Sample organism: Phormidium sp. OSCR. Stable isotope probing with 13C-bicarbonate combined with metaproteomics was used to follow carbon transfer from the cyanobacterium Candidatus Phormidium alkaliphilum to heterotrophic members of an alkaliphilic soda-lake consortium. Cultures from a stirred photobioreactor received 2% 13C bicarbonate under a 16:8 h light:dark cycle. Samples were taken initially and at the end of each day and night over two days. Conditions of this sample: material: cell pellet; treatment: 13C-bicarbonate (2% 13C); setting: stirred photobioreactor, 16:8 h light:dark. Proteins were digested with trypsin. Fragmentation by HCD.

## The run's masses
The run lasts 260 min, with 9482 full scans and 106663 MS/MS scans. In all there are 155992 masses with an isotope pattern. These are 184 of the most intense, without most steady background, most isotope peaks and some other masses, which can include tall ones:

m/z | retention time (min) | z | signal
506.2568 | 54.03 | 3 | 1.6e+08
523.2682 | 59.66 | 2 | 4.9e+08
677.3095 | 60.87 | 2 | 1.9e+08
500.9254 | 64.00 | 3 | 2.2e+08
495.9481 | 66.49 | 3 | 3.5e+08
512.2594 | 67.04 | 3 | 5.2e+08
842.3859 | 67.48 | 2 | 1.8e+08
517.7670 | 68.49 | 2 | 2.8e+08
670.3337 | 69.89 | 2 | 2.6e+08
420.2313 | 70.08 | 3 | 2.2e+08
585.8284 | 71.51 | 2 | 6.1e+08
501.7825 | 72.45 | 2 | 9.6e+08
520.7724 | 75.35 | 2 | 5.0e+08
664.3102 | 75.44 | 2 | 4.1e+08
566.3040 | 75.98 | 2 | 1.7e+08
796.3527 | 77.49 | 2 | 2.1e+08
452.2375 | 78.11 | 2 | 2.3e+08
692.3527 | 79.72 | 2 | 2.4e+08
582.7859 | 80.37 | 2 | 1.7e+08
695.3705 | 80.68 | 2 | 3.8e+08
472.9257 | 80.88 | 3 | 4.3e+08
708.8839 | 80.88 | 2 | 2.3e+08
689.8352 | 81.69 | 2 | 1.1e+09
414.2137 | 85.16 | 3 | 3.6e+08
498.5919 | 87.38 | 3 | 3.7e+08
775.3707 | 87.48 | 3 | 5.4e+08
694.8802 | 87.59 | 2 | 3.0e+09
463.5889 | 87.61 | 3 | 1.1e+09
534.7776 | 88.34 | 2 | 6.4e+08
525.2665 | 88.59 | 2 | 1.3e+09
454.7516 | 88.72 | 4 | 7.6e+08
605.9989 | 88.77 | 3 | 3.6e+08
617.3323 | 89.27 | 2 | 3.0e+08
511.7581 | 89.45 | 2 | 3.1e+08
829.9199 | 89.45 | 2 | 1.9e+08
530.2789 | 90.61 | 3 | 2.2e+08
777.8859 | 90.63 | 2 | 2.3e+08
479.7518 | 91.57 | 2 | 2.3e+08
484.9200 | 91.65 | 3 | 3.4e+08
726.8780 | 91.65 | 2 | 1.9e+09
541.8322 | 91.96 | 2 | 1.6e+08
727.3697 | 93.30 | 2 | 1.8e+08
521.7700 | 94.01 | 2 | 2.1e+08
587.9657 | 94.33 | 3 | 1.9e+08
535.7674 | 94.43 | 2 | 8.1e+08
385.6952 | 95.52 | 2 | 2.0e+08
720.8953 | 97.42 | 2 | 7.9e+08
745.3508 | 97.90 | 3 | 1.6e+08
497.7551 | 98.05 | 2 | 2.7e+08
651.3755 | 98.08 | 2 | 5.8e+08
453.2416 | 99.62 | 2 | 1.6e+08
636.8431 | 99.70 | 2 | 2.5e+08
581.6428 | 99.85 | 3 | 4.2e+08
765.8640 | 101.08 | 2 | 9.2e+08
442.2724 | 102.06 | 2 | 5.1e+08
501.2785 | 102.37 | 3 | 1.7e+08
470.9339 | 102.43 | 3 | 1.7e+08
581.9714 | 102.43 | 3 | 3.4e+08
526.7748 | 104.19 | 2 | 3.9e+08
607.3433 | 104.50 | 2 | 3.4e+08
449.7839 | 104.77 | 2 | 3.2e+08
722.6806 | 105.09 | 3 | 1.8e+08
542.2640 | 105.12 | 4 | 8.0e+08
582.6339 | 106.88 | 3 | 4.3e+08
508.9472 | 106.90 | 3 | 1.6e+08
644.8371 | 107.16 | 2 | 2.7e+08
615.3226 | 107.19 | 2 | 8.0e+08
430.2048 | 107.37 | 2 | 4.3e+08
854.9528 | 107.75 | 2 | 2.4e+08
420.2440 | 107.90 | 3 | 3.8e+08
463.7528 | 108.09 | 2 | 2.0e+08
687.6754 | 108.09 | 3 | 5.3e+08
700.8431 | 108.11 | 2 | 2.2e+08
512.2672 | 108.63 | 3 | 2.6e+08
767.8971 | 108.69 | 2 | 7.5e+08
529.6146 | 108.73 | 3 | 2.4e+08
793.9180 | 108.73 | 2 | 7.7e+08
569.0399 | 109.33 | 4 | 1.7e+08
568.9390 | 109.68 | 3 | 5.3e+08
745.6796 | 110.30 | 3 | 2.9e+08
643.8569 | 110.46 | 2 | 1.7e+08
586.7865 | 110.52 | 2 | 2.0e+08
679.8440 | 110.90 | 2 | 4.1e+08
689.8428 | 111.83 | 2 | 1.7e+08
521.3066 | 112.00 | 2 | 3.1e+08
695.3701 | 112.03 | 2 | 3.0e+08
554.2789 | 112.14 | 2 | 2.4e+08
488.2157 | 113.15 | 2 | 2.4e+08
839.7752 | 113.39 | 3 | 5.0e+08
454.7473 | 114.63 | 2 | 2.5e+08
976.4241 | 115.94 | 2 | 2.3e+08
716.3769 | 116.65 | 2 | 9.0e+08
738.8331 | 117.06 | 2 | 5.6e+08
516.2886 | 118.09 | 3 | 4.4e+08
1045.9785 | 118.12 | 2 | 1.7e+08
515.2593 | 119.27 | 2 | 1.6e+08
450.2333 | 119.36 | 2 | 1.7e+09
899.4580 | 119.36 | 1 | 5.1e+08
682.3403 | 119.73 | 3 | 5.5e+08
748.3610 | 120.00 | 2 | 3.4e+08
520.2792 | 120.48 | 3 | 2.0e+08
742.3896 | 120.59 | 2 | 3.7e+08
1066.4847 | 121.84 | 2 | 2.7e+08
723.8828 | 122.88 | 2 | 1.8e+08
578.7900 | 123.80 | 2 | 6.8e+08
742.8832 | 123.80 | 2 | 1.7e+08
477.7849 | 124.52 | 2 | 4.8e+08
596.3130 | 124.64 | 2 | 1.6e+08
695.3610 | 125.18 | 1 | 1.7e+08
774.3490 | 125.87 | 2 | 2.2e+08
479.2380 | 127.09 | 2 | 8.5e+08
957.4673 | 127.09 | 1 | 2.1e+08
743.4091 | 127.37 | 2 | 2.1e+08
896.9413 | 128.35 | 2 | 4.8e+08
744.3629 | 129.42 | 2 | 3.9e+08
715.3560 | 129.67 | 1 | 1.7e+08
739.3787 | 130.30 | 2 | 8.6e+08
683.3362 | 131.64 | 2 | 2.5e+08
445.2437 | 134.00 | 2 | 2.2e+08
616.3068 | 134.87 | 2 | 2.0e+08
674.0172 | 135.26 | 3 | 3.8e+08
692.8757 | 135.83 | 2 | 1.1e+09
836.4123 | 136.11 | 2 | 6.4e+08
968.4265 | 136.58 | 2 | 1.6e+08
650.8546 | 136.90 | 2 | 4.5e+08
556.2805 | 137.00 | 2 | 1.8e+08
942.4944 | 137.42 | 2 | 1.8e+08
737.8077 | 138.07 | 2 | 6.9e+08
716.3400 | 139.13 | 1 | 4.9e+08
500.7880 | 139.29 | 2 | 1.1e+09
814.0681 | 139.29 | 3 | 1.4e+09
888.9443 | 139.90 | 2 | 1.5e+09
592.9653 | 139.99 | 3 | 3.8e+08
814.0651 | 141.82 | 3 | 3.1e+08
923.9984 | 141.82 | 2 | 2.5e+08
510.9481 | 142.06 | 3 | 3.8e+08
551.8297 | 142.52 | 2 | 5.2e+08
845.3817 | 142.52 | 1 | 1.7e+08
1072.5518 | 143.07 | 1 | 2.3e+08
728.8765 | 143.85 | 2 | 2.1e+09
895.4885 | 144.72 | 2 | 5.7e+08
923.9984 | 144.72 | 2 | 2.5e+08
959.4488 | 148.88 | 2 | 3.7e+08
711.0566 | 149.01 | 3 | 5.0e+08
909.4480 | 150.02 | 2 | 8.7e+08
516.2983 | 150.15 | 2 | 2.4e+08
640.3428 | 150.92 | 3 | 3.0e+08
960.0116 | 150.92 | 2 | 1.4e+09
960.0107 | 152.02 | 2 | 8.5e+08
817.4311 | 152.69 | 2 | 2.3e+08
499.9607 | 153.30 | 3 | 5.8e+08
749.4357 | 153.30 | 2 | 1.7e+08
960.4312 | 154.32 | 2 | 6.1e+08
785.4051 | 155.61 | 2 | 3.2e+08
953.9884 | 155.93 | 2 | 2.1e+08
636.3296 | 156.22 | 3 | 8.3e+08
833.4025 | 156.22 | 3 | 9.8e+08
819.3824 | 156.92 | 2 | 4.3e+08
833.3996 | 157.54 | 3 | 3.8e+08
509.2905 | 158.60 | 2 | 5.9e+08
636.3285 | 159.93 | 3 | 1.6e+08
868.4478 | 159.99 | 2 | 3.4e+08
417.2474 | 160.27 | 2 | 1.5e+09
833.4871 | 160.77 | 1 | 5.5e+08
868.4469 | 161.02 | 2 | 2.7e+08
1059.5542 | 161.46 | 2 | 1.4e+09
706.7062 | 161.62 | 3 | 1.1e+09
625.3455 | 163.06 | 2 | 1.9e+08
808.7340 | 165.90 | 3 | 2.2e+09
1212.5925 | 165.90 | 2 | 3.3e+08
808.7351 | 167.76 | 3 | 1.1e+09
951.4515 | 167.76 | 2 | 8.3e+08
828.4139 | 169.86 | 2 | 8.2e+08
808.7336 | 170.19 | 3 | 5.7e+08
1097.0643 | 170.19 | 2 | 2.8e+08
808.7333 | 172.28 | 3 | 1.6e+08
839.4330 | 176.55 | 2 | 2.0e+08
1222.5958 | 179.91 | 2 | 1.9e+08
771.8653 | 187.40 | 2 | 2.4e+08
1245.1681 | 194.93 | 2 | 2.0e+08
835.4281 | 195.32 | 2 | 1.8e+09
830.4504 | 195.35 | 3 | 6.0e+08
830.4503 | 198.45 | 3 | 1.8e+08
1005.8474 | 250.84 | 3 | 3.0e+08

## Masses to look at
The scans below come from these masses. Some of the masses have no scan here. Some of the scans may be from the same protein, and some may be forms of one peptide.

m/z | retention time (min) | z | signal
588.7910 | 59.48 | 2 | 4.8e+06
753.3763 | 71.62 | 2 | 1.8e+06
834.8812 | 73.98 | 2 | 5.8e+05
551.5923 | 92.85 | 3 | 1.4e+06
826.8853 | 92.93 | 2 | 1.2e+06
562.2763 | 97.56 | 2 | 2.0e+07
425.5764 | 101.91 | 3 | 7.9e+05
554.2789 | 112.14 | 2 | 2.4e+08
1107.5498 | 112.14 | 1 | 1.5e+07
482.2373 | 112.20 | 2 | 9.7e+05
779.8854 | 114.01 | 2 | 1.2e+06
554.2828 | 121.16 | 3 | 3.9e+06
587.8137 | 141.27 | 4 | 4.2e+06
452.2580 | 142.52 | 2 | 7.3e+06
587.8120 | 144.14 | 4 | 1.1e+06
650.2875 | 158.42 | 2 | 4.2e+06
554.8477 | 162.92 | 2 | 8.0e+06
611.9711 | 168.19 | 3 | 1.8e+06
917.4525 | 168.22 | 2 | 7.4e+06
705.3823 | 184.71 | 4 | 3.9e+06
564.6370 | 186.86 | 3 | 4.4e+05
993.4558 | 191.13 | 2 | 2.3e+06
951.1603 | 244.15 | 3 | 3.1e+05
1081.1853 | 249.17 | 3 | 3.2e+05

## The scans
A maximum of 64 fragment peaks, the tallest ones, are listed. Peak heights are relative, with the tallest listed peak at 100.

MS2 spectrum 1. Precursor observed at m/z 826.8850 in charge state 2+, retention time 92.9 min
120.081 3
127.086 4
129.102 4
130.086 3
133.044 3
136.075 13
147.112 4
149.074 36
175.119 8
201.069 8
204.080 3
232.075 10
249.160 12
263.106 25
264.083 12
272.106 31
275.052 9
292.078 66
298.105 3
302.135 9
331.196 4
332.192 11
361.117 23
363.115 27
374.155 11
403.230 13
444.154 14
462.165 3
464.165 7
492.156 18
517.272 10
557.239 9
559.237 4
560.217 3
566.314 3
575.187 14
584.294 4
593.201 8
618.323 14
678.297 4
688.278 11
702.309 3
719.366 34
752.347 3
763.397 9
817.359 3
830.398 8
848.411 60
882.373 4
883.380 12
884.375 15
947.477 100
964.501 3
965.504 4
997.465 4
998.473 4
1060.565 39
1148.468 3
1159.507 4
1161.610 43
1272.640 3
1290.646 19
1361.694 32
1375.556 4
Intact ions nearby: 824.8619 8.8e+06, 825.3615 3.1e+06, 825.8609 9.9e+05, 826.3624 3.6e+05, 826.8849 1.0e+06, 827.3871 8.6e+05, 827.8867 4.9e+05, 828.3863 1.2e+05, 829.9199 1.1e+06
Peak assignments:
* 947.477 = y9
* 292.078 = b2
* 848.411 = y8
* 1161.610 = y11
* 1060.565 = y10
* 719.366 = y7
* 1361.694 = y13
* 363.115 = b3
* 361.117 = int. C(cam)AE
* 1290.646 = y12
* 492.156 = b4
* 618.323 = y6
* 575.187 = b5-H2O
* 403.230 = y4
* 264.083 = a2
* 332.192 = y3
* 688.278 = b6-H2O
* 232.075 = int. C(cam)A
* 517.272 = y5
* 302.135 = int. AET
* 593.201 = b5
* 830.398 = y8-H2O
* 464.165 = a4
* 147.112 = y1
* 129.102 = y1-H2O
* 1272.640 = y12-H2O
* 204.080 = int. C(cam)A-CO
* 130.086 = y1-NH3
* 133.044 = C(cam) immonium
* 462.165 = int. C(cam)AET
Match: MC(cam)AETIVETTNAGQK
Certainty: near certain

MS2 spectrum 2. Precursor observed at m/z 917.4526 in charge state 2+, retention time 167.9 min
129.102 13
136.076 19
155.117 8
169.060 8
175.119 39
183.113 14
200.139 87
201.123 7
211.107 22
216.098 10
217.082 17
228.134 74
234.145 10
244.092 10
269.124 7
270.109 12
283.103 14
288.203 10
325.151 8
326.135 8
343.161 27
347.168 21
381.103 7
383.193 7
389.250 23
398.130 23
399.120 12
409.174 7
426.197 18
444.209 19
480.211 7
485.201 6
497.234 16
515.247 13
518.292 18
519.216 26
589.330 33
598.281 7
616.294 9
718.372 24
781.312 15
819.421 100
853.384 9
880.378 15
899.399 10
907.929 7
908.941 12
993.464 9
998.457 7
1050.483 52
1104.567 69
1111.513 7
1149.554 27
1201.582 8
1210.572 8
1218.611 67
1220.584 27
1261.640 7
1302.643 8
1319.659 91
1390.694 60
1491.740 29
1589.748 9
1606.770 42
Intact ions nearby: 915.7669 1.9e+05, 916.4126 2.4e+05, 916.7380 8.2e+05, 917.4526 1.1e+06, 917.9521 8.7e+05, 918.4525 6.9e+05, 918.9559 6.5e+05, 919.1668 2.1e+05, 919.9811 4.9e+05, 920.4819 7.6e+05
Peak assignments:
* 200.139 = a2
* 228.134 = b2
* 1390.694 = y14
* 1050.483 = y10
* 1606.770 = y16
* 175.119 = y1
* 1220.584 = y12
* 1149.554 = y11
* 519.216 = y5
* 211.107 = b2-NH3
* 347.168 = y3
* 444.209 = b4
* 426.197 = b4-H2O
* 217.082 = int. SQ(deam)
* 497.234 = y9^2
* 781.312 = y7
* 880.378 = y8
* 908.941 = parent-NH3^2
* 1589.748 = y16-NH3
* 993.464 = y9
Match: LNSQ(deam)GLAVGLVFDGDGDR
Certainty: near certain

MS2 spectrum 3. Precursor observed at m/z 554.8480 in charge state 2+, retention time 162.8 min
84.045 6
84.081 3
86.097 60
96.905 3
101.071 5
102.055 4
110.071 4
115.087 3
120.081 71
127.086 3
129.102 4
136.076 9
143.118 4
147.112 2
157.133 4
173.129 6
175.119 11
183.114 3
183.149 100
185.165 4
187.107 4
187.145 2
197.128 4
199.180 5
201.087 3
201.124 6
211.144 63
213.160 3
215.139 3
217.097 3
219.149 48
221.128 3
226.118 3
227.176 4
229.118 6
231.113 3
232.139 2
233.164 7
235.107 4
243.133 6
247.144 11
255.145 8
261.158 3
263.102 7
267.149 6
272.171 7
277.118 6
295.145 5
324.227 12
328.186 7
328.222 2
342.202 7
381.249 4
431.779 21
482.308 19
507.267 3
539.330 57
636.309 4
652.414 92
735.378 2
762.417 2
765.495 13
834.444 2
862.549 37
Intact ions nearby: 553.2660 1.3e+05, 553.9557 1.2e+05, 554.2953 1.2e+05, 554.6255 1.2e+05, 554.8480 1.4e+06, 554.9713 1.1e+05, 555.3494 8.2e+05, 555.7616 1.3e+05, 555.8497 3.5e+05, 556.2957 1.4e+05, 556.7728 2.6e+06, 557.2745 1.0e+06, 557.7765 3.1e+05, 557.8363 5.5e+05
Peak assignments:
* 183.149 = int. PI-CO
* 652.414 = y6
* 120.081 = F immonium
* 211.144 = int. PI
* 86.097 = L/I immonium
* 539.330 = y5
* 219.149 = a2
* 862.549 = y8
* 431.779 = y8^2
* 482.308 = y4
* 765.495 = y7
* 324.227 = int. PIL
* 247.144 = b2
* 175.119 = y1
* 255.145 = y2-NH3
* 272.171 = y2
* 199.180 = int. IL-CO
* 227.176 = int. IL
* 197.128 = int. VP
* 381.249 = int. PILG
Match: FVPILGPIPR
Certainty: near certain

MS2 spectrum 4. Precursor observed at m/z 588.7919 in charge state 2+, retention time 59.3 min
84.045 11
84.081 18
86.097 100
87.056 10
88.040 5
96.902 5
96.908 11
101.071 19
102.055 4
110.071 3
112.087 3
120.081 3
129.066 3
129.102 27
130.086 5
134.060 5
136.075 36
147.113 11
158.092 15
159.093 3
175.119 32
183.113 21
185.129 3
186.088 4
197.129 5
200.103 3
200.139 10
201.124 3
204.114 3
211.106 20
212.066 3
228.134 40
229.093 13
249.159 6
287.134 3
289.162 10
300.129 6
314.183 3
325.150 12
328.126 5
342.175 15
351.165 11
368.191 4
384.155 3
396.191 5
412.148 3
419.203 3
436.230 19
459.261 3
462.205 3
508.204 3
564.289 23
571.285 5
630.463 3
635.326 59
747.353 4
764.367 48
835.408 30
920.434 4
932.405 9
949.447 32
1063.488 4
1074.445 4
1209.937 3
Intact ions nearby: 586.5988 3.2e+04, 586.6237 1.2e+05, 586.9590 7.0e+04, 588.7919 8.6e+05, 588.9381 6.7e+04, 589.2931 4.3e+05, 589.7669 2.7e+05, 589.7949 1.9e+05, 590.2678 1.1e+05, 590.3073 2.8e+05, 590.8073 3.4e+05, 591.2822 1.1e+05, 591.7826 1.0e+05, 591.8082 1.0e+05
Peak assignments:
* 86.097 = L/I immonium
* 635.326 = y5
* 764.367 = y6
* 228.134 = b2
* 949.447 = y8
* 175.119 = y1
* 835.408 = y7
* 564.289 = y4
* 211.106 = b2-NH3
* 436.230 = y3
* 101.071 = Q immonium
* 158.092 = y1-NH3
* 342.175 = b3
* 229.093 = int. NN
* 325.150 = b3-NH3
* 84.045 = E-H2O immonium
* 200.139 = a2
* 87.056 = N immonium
* 289.162 = y2
* 300.129 = int. NNA
* 396.191 = b4-NH3
* 102.055 = E immonium
* 186.088 = int. NA
* 1063.488 = y9
* 314.183 = a3
* 112.087 = R-NH3 immonium
* 200.103 = int. AQ
* 419.203 = y3-NH3
* 120.081 = F immonium
Match: LNNAEAQFNR
Certainty: near certain

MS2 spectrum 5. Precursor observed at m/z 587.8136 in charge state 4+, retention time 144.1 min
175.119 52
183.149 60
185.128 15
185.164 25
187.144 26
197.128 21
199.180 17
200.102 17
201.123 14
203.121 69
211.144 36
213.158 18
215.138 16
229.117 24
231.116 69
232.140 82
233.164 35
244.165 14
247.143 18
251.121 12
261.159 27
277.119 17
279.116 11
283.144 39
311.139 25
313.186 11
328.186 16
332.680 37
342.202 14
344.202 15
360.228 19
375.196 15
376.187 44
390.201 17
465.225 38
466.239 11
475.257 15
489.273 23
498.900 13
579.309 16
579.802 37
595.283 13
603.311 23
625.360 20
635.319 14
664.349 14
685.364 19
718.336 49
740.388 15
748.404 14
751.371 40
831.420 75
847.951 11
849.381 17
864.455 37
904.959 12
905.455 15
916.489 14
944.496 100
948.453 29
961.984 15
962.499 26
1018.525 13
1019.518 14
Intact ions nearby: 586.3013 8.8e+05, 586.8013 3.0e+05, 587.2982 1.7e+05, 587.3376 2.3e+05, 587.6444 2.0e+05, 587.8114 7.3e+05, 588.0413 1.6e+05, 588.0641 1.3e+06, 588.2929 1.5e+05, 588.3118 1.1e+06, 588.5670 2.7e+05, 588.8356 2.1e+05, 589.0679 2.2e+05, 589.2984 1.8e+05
Peak assignments:
* 175.119 = y1
* 625.360 = y10^2
* 740.388 = y12^2
* 905.455 = y15^2 iso1
* 961.984 = y16^2
* 185.128 = b2
* 1018.525 = y17^2
* 904.959 = y15^2
* 313.186 = b3
Match: IAQLNDTIDDVREQLHVVNR
Certainty: very likely

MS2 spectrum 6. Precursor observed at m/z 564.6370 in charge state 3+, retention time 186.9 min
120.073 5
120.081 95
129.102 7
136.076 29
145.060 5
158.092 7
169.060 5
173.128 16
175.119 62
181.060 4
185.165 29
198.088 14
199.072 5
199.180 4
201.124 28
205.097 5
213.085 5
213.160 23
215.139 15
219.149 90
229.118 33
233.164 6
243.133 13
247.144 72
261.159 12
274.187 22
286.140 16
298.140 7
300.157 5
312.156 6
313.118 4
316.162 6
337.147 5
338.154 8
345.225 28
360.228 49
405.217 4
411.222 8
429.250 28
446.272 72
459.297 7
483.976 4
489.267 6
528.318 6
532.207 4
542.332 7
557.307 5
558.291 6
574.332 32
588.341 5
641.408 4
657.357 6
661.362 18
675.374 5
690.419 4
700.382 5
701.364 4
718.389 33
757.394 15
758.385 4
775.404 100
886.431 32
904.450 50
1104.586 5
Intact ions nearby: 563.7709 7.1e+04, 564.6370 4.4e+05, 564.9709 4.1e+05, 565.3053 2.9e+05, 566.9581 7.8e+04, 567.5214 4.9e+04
Peak assignments: no assignments
Match: no peptide assigned

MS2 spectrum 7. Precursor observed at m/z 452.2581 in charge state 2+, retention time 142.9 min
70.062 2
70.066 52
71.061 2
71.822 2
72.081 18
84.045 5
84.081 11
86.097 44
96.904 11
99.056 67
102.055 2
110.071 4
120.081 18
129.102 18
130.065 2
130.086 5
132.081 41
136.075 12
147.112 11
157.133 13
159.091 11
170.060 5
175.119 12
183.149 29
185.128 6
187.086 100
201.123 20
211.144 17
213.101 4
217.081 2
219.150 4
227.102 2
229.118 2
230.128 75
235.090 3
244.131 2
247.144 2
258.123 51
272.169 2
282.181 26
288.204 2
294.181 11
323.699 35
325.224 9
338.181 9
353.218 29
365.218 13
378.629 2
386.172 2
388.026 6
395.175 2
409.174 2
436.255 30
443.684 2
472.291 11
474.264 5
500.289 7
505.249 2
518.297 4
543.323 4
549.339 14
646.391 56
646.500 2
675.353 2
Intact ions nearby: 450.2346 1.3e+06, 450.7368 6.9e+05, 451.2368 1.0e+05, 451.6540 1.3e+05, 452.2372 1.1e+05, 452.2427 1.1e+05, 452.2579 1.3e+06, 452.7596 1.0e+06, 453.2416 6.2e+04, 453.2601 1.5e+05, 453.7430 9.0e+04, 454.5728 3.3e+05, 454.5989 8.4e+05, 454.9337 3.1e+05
Peak assignments:
* 230.128 = a2
* 646.391 = y6
* 70.066 = P immonium
* 258.123 = b2
* 86.097 = L/I immonium
* 323.699 = y6^2
* 436.255 = y4
* 353.218 = int. PLAA
* 183.149 = int. PL-CO
* 282.181 = int. PLA
* 120.081 = F immonium
* 129.102 = y1-H2O
* 211.144 = int. PL
* 549.339 = y5
* 365.218 = y3
* 157.133 = int. LA-CO
* 147.112 = y1
* 294.181 = y2
* 84.081 = K-NH3 immonium
* 159.091 = W immonium
* 500.289 = int. PLAAF
* 185.128 = int. LA
* 130.086 = y1-NH3
Match: AWPLAAFK
Certainty: near certain

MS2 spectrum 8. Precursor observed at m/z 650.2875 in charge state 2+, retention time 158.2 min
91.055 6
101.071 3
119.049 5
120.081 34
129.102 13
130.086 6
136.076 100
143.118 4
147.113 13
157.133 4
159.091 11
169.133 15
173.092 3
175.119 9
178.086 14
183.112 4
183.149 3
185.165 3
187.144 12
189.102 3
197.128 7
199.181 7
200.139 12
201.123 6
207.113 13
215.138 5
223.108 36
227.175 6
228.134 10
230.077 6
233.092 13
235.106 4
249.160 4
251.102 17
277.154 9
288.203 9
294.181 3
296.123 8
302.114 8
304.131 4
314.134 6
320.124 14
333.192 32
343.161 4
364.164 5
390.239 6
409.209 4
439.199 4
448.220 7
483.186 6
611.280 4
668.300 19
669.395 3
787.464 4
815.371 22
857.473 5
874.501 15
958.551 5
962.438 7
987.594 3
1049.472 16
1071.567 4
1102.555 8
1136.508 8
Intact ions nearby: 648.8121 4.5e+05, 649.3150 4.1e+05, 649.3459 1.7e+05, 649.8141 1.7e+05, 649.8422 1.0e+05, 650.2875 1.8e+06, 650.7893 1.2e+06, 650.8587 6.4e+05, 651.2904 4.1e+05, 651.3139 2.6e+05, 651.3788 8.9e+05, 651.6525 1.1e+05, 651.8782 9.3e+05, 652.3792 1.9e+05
Peak assignments:
* 136.076 = Y immonium
* 223.108 = a2
* 120.081 = F immonium
* 333.192 = y2
* 815.371 = y6
* 668.300 = y5
* 251.102 = b2
* 1049.472 = y8
* 320.124 = b3-H2O
* 207.113 = int. SF-CO
* 233.092 = b2-H2O
* 129.102 = y1-H2O
* 147.113 = y1
* 159.091 = W immonium
* 1136.508 = y9
* 302.114 = int. DW
* 962.438 = y7
* 448.220 = y3
* 483.186 = int. FGYD
* 130.086 = y1-NH3
* 235.106 = int. SF
* 611.280 = y4
* 439.199 = int. SFFG
Match: YSSFFGYDWK
Certainty: near certain

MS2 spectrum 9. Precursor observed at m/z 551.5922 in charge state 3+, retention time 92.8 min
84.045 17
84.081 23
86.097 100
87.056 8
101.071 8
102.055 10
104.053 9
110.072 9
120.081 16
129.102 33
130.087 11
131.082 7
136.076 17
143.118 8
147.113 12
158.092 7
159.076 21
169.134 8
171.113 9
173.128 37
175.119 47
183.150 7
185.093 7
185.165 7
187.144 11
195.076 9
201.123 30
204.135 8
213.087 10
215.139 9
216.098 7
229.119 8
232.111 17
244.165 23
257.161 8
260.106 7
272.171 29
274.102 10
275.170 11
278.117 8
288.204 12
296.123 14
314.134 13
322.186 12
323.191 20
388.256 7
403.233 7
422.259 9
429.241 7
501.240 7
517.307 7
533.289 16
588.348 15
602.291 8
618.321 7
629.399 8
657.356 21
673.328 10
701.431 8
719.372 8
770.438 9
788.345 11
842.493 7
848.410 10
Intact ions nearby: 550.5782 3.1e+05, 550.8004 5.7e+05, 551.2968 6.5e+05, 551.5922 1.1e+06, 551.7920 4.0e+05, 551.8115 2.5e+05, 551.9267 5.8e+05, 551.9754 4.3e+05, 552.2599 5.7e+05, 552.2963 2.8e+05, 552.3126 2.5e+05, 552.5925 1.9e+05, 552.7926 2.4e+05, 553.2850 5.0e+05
The same neutral mass as scan 1, at another charge and at about the same time. Shared peaks include that scan's y1, y4, y6, y7 and y8.
Peak assignments:
* 86.097 = L/I immonium
* 129.102 = y1-H2O
* 84.081 = K-NH3 immonium
* 84.045 = E-H2O immonium
* 147.113 = y1
* 275.170 = y2
* 130.087 = y1-NH3
* 848.410 = y8
* 102.055 = E immonium
* 104.053 = M immonium
* 101.071 = Q immonium
* 87.056 = N immonium
* 257.161 = y2-H2O
* 719.372 = y7
* 618.321 = y6
* 403.233 = y4
Match: MC(cam)AETIVETTNAGQK
Certainty: very likely

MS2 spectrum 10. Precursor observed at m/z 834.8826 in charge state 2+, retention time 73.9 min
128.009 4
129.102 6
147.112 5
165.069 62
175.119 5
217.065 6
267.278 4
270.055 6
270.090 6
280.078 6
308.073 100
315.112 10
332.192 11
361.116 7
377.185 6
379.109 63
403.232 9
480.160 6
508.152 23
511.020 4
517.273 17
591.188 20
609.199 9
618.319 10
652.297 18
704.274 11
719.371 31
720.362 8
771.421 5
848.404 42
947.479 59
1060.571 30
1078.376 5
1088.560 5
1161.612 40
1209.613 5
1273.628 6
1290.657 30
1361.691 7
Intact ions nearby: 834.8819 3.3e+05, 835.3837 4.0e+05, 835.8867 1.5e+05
Compared with scan 1, the neutral mass is about 16.00 Da heavier. The peaks in common include that scan's y6, y7, y8, y9, y10, y11, y12 and y13. Shifted by that mass: scan 1's b2 to 308.073, b3 to 379.109, b4 to 508.152, b5 to 609.199.
Peak assignments:
* 308.073 = b2
* 379.109 = b3
* 947.479 = y9
* 848.404 = y8
* 1161.612 = y11
* 719.371 = y7
* 1060.571 = y10
* 1290.657 = y12
* 508.152 = b4
* 591.188 = b5-H2O
* 517.273 = y5
* 332.192 = y3
* 704.274 = b6-H2O
* 618.319 = y6
* 315.112 = b3-CH4SO
* 609.199 = b5
* 403.232 = y4
* 361.116 = int. C(cam)AE
* 1361.691 = y13
* 480.160 = a4
* 129.102 = y1-H2O
* 280.078 = a2
* 1273.628 = y12-NH3
* 147.112 = y1
Match: M(ox)C(cam)AETIVETTNAGQK
Certainty: near certain

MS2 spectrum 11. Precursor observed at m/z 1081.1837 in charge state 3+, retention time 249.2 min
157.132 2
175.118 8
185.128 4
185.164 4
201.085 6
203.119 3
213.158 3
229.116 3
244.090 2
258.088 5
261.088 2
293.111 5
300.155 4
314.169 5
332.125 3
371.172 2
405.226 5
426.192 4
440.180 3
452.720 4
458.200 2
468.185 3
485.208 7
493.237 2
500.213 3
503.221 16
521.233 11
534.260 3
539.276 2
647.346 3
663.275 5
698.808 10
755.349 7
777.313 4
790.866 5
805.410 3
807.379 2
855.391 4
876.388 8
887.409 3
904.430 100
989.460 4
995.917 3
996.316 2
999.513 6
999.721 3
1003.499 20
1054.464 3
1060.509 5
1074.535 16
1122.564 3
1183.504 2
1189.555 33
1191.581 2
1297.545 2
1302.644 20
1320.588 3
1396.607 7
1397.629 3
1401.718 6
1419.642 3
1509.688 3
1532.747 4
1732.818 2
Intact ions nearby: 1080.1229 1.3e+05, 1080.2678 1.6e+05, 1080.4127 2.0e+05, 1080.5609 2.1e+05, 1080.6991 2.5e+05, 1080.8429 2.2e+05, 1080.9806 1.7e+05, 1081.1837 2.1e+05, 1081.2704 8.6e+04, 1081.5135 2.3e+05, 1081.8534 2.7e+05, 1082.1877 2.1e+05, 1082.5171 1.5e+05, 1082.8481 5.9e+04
Peak assignments:
* 904.430 = y7
* 1189.555 = y10
* 1302.644 = y11
* 1003.499 = y8
* 503.221 = b6-H2O
* 1074.535 = y9
* 521.233 = b6
* 175.118 = y1
* 1396.607 = b13
* 1401.718 = y12
* 201.085 = int. AE
* 258.088 = int. PC(cam)
* 314.169 = int. LAE
* 405.226 = y3
* 663.275 = int. PC(cam)YLE
* 452.720 = y7^2
* 777.313 = int. PC(cam)YLEN
* 1532.747 = y13
* 300.155 = int. IDA
* 185.128 = int. LA
* 185.164 = int. VL-CO
* 229.116 = int. ID
* 887.409 = y7-NH3
* 203.119 = y3^2
* 1509.688 = b14
* 534.260 = y4
* 332.125 = int. AEM
* 500.213 = int. PC(cam)IE
* 213.158 = int. VL
* 647.346 = y5
* 1054.464 = b10
* 244.090 = int. EN
* 807.379 = y6
* 1732.818 = y15
* 493.237 = a6
* 157.132 = int. LA-CO
* 261.088 = int. EM
* 1183.504 = b11
* 371.172 = int. PC(cam)I
* 1297.545 = b12
Match: GTSFGAPC(cam)YLENVLAEMVIDAVPC(cam)IEMVR
Certainty: near certain

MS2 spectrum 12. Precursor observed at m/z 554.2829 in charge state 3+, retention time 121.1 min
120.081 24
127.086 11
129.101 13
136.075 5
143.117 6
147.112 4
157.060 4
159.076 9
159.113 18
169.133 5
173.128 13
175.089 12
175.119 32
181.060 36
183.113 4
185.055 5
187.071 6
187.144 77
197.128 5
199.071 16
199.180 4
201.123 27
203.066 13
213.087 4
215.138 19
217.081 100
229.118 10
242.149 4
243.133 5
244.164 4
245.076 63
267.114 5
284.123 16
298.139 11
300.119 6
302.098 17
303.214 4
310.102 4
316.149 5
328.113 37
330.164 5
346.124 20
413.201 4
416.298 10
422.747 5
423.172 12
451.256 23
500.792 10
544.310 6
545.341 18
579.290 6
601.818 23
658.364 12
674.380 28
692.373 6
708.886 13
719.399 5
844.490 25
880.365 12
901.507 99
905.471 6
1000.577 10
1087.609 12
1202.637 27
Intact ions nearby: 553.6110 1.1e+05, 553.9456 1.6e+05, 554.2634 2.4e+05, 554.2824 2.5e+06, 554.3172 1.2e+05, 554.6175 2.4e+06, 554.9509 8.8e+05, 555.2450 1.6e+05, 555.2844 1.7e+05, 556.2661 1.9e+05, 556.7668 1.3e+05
Peak assignments:
* 217.081 = a2
* 901.507 = y8
* 187.144 = int. TI-CO
* 245.076 = b2
* 328.113 = b3-H2O
* 175.119 = y1
* 674.380 = y5
* 1202.637 = y11
* 201.123 = int. ID-CO
* 844.490 = y7
* 451.256 = y8^2
* 601.818 = y11^2
* 346.124 = b3
* 215.138 = int. TI
* 545.341 = y4
* 203.066 = int. DS
* 708.886 = y13^2
* 1087.609 = y10
* 658.364 = y12^2
* 298.139 = int. IDS-H2O
* 1000.577 = y9
* 229.118 = int. ID
* 416.298 = y3
* 500.792 = y9^2
* 544.310 = y10^2
* 197.128 = int. TI-H2O
* 243.133 = int. LE
* 316.149 = int. IDS
* 422.747 = y7^2
* 185.055 = int. DS-H2O
* 330.164 = int. TID
* 303.214 = y2
Match: DETIDSVGGLEELKR
Certainty: near certain

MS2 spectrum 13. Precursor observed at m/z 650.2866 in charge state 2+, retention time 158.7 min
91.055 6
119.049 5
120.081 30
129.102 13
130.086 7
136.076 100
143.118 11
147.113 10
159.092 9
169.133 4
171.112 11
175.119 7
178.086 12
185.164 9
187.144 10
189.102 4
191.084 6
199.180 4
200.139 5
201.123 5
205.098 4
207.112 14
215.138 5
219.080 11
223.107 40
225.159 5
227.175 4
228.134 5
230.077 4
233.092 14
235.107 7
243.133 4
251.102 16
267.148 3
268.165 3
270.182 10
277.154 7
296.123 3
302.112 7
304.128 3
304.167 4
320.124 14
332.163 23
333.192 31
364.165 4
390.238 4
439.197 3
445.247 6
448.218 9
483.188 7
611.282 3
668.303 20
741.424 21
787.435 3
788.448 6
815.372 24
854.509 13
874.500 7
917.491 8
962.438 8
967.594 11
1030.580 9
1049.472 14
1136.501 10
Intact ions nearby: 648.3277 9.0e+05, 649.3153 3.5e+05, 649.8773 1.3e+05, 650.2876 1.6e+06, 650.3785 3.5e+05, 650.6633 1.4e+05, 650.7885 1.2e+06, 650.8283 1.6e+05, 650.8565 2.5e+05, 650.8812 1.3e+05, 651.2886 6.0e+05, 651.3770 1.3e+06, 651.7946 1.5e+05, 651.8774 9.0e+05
Same precursor as scan 8. The peaks in common include scan 8's y2, y3, y4, y5, y6, y7, y8 and y9.
Peak assignments:
* 136.076 = Y immonium
* 223.107 = a2
* 333.192 = y2
* 120.081 = F immonium
* 815.372 = y6
* 668.303 = y5
* 251.102 = b2
* 320.124 = b3-H2O
* 233.092 = b2-H2O
* 1049.472 = y8
* 207.112 = int. SF-CO
* 129.102 = y1-H2O
* 147.113 = y1
* 1136.501 = y9
* 448.218 = y3
* 159.092 = W immonium
* 962.438 = y7
* 302.112 = int. DW
* 130.086 = y1-NH3
* 235.107 = int. SF
* 483.188 = int. FGYD
* 205.098 = int. FG
* 611.282 = y4
* 439.197 = int. SFFG
Match: YSSFFGYDWK
Certainty: near certain

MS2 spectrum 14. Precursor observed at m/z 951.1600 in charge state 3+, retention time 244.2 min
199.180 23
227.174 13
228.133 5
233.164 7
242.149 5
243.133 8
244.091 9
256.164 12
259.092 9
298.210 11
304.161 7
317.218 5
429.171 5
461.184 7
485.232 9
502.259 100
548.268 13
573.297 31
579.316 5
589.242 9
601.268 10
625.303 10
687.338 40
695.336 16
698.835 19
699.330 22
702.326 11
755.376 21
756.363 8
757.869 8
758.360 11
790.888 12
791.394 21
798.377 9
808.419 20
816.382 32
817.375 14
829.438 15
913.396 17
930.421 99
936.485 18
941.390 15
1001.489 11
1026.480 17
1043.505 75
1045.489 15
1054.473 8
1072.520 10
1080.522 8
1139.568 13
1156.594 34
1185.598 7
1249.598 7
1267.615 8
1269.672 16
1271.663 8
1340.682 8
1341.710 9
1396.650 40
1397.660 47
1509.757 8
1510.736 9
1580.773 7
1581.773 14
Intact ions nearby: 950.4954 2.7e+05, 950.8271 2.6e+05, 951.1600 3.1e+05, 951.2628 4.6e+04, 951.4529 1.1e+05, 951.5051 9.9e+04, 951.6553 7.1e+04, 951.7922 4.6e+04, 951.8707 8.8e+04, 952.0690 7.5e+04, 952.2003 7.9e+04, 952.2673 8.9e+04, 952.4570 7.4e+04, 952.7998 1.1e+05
Peak assignments: no assignments
Match: not identified

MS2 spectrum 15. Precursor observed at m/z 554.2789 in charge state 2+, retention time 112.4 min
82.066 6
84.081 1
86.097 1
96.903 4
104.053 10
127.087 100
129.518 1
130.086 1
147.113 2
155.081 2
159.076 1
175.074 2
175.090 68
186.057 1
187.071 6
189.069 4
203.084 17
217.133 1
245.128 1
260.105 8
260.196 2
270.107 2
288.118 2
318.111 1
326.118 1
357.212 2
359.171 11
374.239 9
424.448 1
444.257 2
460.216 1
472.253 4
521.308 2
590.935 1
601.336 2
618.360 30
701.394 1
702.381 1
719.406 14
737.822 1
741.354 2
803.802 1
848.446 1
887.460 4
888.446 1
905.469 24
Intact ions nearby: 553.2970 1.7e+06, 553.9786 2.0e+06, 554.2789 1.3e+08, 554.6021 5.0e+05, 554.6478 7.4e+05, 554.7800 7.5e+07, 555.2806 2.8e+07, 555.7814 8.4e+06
Peak assignments:
* 175.090 = a2
* 618.360 = y5
* 905.469 = y8
* 203.084 = b2
* 719.406 = y6
* 359.171 = int. PFN
* 104.053 = M immonium
* 374.239 = y3
* 260.105 = b3
* 187.071 = int. GE
* 189.069 = int. MG
* 472.253 = int. PFNL
* 887.460 = y8-H2O
* 147.113 = y1
* 260.196 = y2
* 521.308 = y4
* 270.107 = int. GET-H2O
* 288.118 = int. GET
* 357.212 = y3-NH3
* 601.336 = y5-NH3
* 318.111 = int. MGE
* 245.128 = int. PF
* 84.081 = K-NH3 immonium
* 159.076 = int. GE-CO
* 888.446 = y8-NH3
* 86.097 = L/I immonium
* 460.216 = int. TPFN
* 217.133 = int. PF-CO
* 130.086 = y1-NH3
* 701.394 = y6-H2O
* 848.446 = y7
* 702.381 = y6-NH3
Match: AMGETPFNLK
Certainty: near certain

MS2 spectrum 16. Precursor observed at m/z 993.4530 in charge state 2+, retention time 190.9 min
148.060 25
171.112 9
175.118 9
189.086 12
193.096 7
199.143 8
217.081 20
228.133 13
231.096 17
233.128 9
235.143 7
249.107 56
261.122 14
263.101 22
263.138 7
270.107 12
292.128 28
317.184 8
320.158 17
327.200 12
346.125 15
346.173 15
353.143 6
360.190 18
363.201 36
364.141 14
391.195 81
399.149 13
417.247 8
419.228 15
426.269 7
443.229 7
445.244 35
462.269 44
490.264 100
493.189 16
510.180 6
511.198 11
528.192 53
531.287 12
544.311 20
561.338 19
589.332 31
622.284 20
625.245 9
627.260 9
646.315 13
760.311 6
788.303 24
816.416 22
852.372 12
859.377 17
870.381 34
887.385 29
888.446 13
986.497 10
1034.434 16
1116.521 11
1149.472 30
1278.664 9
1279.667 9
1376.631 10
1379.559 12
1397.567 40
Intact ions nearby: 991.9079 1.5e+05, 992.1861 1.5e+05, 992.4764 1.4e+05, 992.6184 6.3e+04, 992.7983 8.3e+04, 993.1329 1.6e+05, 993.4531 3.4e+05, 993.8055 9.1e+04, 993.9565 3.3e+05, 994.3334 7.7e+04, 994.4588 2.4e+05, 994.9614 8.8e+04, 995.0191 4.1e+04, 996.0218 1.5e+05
Peak assignments:
* 490.264 = b5
* 391.195 = b4
* 249.107 = y2
* 528.192 = int. PGDEE
* 462.269 = a5
* 1397.567 = y12
* 363.201 = a4
* 870.381 = y7
* 589.332 = b6
* 292.128 = int. AGY
* 148.060 = y1
* 263.101 = int. FD
* 217.081 = int. DT
* 622.284 = int. PYVFD
* 561.338 = a6
* 360.190 = int. PYV
* 231.096 = y2-H2O
* 320.158 = int. GYV
* 493.189 = y4-H2O
* 346.125 = y3-H2O
* 419.228 = int. GYVV
* 261.122 = int. PY
* 228.133 = b3
* 399.149 = int. PGDE
* 270.107 = int. PGD
* 852.372 = y7-H2O
* 189.086 = int. DT-CO
* 1379.559 = y12-H2O
* 511.198 = y4
* 1116.521 = b11
* 1376.631 = b13
* 171.112 = b2
* 625.245 = int. PGDEEP
* 233.128 = int. PY-CO
* 199.143 = int. VV
* 235.143 = int. YV-CO
* 263.138 = int. YV
Match: VAGYVVPGDEEPYVFDTE
Certainty: near certain

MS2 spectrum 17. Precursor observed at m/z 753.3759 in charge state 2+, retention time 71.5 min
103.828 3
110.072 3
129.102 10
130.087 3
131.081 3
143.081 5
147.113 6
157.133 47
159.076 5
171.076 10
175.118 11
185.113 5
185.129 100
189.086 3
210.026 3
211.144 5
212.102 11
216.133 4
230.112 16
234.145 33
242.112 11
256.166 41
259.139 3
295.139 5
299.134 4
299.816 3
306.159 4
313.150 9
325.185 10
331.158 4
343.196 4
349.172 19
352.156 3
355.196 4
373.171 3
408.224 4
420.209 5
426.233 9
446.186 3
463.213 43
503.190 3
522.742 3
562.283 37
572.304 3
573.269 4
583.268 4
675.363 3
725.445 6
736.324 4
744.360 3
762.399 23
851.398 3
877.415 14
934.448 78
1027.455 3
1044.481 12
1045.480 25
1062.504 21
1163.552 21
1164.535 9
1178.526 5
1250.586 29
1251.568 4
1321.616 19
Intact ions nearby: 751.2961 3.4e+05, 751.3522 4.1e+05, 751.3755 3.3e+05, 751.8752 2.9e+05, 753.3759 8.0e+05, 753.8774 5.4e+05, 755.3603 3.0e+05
Peak assignments: no assignments
Match: none found

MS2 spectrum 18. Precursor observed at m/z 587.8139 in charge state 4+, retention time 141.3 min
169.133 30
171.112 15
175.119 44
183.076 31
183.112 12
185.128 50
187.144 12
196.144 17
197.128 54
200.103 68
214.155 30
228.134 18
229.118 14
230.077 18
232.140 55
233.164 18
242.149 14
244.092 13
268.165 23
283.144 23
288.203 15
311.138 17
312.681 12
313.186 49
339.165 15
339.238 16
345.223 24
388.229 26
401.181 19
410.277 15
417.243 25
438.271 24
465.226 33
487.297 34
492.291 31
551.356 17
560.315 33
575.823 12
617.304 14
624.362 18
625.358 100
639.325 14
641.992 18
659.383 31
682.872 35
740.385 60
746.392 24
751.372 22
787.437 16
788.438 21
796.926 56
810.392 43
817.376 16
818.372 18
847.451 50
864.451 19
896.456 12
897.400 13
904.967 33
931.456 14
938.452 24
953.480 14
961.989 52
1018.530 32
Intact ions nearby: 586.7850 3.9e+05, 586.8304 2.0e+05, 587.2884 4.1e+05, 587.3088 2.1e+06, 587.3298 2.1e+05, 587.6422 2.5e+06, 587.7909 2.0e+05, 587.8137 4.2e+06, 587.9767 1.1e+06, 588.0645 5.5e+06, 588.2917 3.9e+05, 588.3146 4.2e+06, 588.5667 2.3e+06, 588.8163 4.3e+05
The same precursor as scan 5, but 3 min earlier. Recurring here: that scan's b2, b3, y1, y10^2, y12^2, y15^2, y16^2 and y17^2.
Peak assignments:
* 625.358 = y10^2
* 200.103 = int. AQ
* 740.385 = y12^2
* 796.926 = y13^2
* 961.989 = y16^2
* 185.128 = b2
* 847.451 = y14^2
* 313.186 = b3
* 175.119 = y1
* 682.872 = y11^2
* 487.297 = y4
* 904.967 = y15^2
* 1018.530 = y17^2
* 214.155 = int. QL-CO
* 388.229 = y3
* 417.243 = y10^3
* 624.362 = y5
* 230.077 = int. ND
* 228.134 = int. LN
* 953.480 = y16-NH3^2
* 242.149 = int. QL
* 229.118 = int. ID
* 312.681 = y5^2
* 896.456 = y15-NH3^2
* 575.823 = y9^2
Match: IAQLNDTIDDVREQLHVVNR
Certainty: near certain

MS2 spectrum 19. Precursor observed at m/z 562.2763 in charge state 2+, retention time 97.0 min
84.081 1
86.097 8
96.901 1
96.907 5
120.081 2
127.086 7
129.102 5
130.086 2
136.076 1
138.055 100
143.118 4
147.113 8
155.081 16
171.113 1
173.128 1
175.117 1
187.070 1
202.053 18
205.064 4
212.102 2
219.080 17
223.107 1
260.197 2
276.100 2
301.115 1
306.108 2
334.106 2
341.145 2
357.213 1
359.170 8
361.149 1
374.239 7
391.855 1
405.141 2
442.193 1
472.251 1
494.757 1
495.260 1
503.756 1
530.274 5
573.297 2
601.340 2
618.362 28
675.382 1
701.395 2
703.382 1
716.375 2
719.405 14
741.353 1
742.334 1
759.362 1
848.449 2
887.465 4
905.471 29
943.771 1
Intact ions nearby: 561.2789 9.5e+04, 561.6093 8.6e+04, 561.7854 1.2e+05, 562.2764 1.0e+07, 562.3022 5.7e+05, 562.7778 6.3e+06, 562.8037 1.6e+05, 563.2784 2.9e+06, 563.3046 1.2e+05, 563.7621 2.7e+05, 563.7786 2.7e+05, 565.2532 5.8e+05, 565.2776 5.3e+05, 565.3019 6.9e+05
Against scan 15, this peptide measures about 15.99 Da heavier. Recurring here: scan 15's y1, y2, y3, y5, y6, y7 and y8. Shifted by that mass: that scan's b2 to 219.080, b3 to 276.100.
Peak assignments:
* 905.471 = y8
* 618.362 = y5
* 219.080 = b2
* 155.081 = b2-CH4SO
* 719.405 = y6
* 147.113 = y1
* 86.097 = L/I immonium
* 359.170 = int. PFN
* 374.239 = y3
* 129.102 = y1-H2O
* 530.274 = parent-CH4SO^2
* 887.465 = y8-H2O
* 276.100 = b3
* 260.197 = y2
* 130.086 = y1-NH3
* 334.106 = int. M(ox)GE
* 212.102 = b3-CH4SO
* 601.340 = y5-NH3
* 120.081 = F immonium
* 341.145 = b4-CH4SO
* 848.449 = y7
* 405.141 = b4
* 701.395 = y6-H2O
* 84.081 = K-NH3 immonium
* 357.213 = y3-NH3
* 442.193 = b5-CH4SO
Match: AM(ox)GETPFNLK
Certainty: near certain

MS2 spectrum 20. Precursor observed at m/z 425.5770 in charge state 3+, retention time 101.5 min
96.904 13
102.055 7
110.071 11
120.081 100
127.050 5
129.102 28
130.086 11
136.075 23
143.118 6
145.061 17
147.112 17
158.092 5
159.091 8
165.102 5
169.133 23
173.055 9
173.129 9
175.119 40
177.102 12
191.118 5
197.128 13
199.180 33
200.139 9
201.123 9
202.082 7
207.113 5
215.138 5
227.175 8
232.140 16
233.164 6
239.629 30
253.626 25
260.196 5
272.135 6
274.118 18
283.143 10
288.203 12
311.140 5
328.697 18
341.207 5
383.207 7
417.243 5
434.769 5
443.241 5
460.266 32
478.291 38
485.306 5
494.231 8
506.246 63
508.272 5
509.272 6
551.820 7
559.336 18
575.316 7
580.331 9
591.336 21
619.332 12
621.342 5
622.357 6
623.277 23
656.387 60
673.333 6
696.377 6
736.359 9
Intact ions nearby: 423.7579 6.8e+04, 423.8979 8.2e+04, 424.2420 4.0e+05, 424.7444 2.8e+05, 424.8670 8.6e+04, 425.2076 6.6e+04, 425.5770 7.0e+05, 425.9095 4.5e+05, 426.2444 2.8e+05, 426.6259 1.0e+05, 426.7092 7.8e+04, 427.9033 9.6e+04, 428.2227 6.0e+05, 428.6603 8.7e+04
Peak assignments:
* 506.246 = b4
* 656.387 = y5
* 175.119 = y1
* 460.266 = y3
* 253.626 = b4^2
* 591.336 = a5
* 328.697 = y5^2
* 559.336 = y4
* 619.332 = b5
* 110.071 = H immonium
* 159.091 = W immonium
* 383.207 = int. PVW
* 272.135 = b2
* 443.241 = y3-NH3
* 158.092 = y1-NH3
Match: DRPHLPVWVR
Certainty: near certain

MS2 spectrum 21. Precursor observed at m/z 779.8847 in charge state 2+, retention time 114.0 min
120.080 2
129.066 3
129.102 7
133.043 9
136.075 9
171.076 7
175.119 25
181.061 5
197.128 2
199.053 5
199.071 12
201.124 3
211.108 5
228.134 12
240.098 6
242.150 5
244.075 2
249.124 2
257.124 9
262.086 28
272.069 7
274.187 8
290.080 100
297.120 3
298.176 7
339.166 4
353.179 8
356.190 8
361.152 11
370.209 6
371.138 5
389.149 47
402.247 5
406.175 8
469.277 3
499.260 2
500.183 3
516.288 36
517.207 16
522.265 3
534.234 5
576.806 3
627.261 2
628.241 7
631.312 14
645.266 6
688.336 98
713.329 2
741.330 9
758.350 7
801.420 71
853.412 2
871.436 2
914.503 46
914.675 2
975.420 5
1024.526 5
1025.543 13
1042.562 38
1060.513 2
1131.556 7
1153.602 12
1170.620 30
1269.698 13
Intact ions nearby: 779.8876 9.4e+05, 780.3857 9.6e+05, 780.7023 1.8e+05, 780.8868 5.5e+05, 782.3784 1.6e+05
Peak assignments:
* 290.080 = b2
* 688.336 = y6
* 801.420 = y7
* 389.149 = b3
* 914.503 = y8
* 1042.562 = y9
* 516.288 = y4
* 1170.620 = y10
* 262.086 = a2
* 175.119 = y1
* 517.207 = b4
* 631.312 = y5
* 1269.698 = y11
* 1025.543 = y9-NH3
* 1153.602 = y10-NH3
* 228.134 = int. VQ
* 361.152 = a3
* 257.124 = int. QQ
* 133.043 = a1
* 741.330 = b6-NH3
* 274.187 = y2
* 356.190 = int. VQQ
* 272.069 = b2-H2O
* 758.350 = b6
* 628.241 = b5-NH3
* 645.266 = b5
* 370.209 = int. QQL
* 402.247 = y3
* 371.138 = b3-H2O
* 242.150 = int. QL
* 469.277 = int. VQQL
* 576.806 = y10-H2O^2
* 500.183 = b4-NH3
* 627.261 = b5-H2O
* 871.436 = b7
* 499.260 = y4-NH3
Match: C(cam)EVQQLLGDNQVR
Certainty: near certain

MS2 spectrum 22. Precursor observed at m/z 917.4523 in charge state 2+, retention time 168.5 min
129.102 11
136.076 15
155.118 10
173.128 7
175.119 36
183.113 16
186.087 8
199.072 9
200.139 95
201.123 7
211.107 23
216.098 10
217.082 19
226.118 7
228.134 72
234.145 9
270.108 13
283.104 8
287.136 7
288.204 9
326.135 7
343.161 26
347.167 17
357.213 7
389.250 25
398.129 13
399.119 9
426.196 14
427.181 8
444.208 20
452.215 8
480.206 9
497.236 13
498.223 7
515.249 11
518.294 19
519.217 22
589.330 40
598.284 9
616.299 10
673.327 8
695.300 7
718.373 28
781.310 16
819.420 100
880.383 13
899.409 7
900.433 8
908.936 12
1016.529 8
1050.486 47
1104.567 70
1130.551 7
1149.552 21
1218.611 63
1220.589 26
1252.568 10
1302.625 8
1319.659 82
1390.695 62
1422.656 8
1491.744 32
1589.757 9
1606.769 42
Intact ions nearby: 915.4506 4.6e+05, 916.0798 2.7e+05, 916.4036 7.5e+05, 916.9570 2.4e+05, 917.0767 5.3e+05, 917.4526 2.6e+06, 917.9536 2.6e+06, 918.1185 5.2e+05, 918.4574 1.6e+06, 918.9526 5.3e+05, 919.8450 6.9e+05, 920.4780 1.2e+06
Same precursor as scan 2. Shared peaks include scan 2's y7, y8, y9^2, y10, y11, y12, y14 and y16.
Peak assignments:
* 200.139 = a2
* 228.134 = b2
* 1390.695 = y14
* 1050.486 = y10
* 1606.769 = y16
* 175.119 = y1
* 1220.589 = y12
* 211.107 = b2-NH3
* 519.217 = y5
* 1149.552 = y11
* 444.208 = b4
* 217.082 = int. SQ(deam)
* 347.167 = y3
* 781.310 = y7
* 426.196 = b4-H2O
* 497.236 = y9^2
* 880.383 = y8
* 908.936 = parent-NH3^2
* 1589.757 = y16-NH3
* 199.072 = int. SQ(deam)-H2O
* 427.181 = b4-NH3
Match: LNSQ(deam)GLAVGLVFDGDGDR
Certainty: near certain

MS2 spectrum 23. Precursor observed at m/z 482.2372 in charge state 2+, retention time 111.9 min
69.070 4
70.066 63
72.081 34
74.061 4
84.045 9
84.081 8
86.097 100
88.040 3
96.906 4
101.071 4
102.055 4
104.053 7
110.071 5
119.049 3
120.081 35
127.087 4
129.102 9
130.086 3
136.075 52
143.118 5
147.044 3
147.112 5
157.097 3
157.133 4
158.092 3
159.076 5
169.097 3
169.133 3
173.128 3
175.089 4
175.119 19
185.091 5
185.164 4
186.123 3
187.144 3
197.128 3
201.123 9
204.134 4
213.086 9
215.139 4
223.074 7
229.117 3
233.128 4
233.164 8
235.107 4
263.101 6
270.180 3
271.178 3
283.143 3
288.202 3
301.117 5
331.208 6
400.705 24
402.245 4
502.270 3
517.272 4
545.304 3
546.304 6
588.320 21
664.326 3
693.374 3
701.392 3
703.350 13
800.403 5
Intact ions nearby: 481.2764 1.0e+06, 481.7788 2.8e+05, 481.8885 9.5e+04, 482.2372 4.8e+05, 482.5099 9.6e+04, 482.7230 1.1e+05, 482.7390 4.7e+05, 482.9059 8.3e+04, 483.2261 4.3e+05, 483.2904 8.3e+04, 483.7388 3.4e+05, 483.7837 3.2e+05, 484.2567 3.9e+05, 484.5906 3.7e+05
Peak assignments:
* 86.097 = L/I immonium
* 70.066 = P immonium
* 136.075 = Y immonium
* 400.705 = y6^2
* 588.320 = y4
* 175.119 = y1
* 703.350 = y5
* 213.086 = int. PD
* 185.091 = int. PD-CO
* 800.403 = y6
* 402.245 = y3
* 233.128 = a2
* 158.092 = y1-NH3
* 271.178 = y2-NH3
* 88.040 = D immonium
* 288.202 = y2
Match: YPDWNLR
Certainty: near certain
Protein: Glycosyltransferase (NIES30_03410, A0A1U7JBV4, Phormidium tenue)

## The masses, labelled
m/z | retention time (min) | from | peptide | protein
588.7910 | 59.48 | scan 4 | LNNAEAQFNR | -
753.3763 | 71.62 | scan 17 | not assigned | -
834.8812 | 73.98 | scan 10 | M(ox)C(cam)AETIVETTNAGQK | -
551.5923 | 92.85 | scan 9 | MC(cam)AETIVETTNAGQK | -
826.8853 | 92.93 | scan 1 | MC(cam)AETIVETTNAGQK | -
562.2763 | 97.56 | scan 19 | AM(ox)GETPFNLK | -
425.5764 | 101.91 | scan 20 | DRPHLPVWVR | -
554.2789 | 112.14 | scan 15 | AMGETPFNLK | -
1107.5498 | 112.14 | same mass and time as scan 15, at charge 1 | AMGETPFNLK | -
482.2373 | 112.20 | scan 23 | YPDWNLR | Glycosyltransferase (A0A1U7JBV4)
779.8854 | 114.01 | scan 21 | C(cam)EVQQLLGDNQVR | -
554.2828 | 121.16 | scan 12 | DETIDSVGGLEELKR | -
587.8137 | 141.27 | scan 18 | IAQLNDTIDDVREQLHVVNR | -
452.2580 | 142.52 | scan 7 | AWPLAAFK | -
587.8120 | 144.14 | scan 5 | IAQLNDTIDDVREQLHVVNR | -
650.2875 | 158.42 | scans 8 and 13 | YSSFFGYDWK | -
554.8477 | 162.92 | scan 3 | FVPILGPIPR | -
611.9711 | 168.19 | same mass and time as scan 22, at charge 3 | LNSQ(deam)GLAVGLVFDGDGDR | -
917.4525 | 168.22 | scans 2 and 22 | LNSQ(deam)GLAVGLVFDGDGDR | -
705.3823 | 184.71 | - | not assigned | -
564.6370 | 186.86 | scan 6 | not assigned | -
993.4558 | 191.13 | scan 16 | VAGYVVPGDEEPYVFDTE | -
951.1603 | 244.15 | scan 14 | not assigned | -
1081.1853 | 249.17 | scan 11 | GTSFGAPC(cam)YLENVLAEMVIDAVPC(cam)IEMVR | -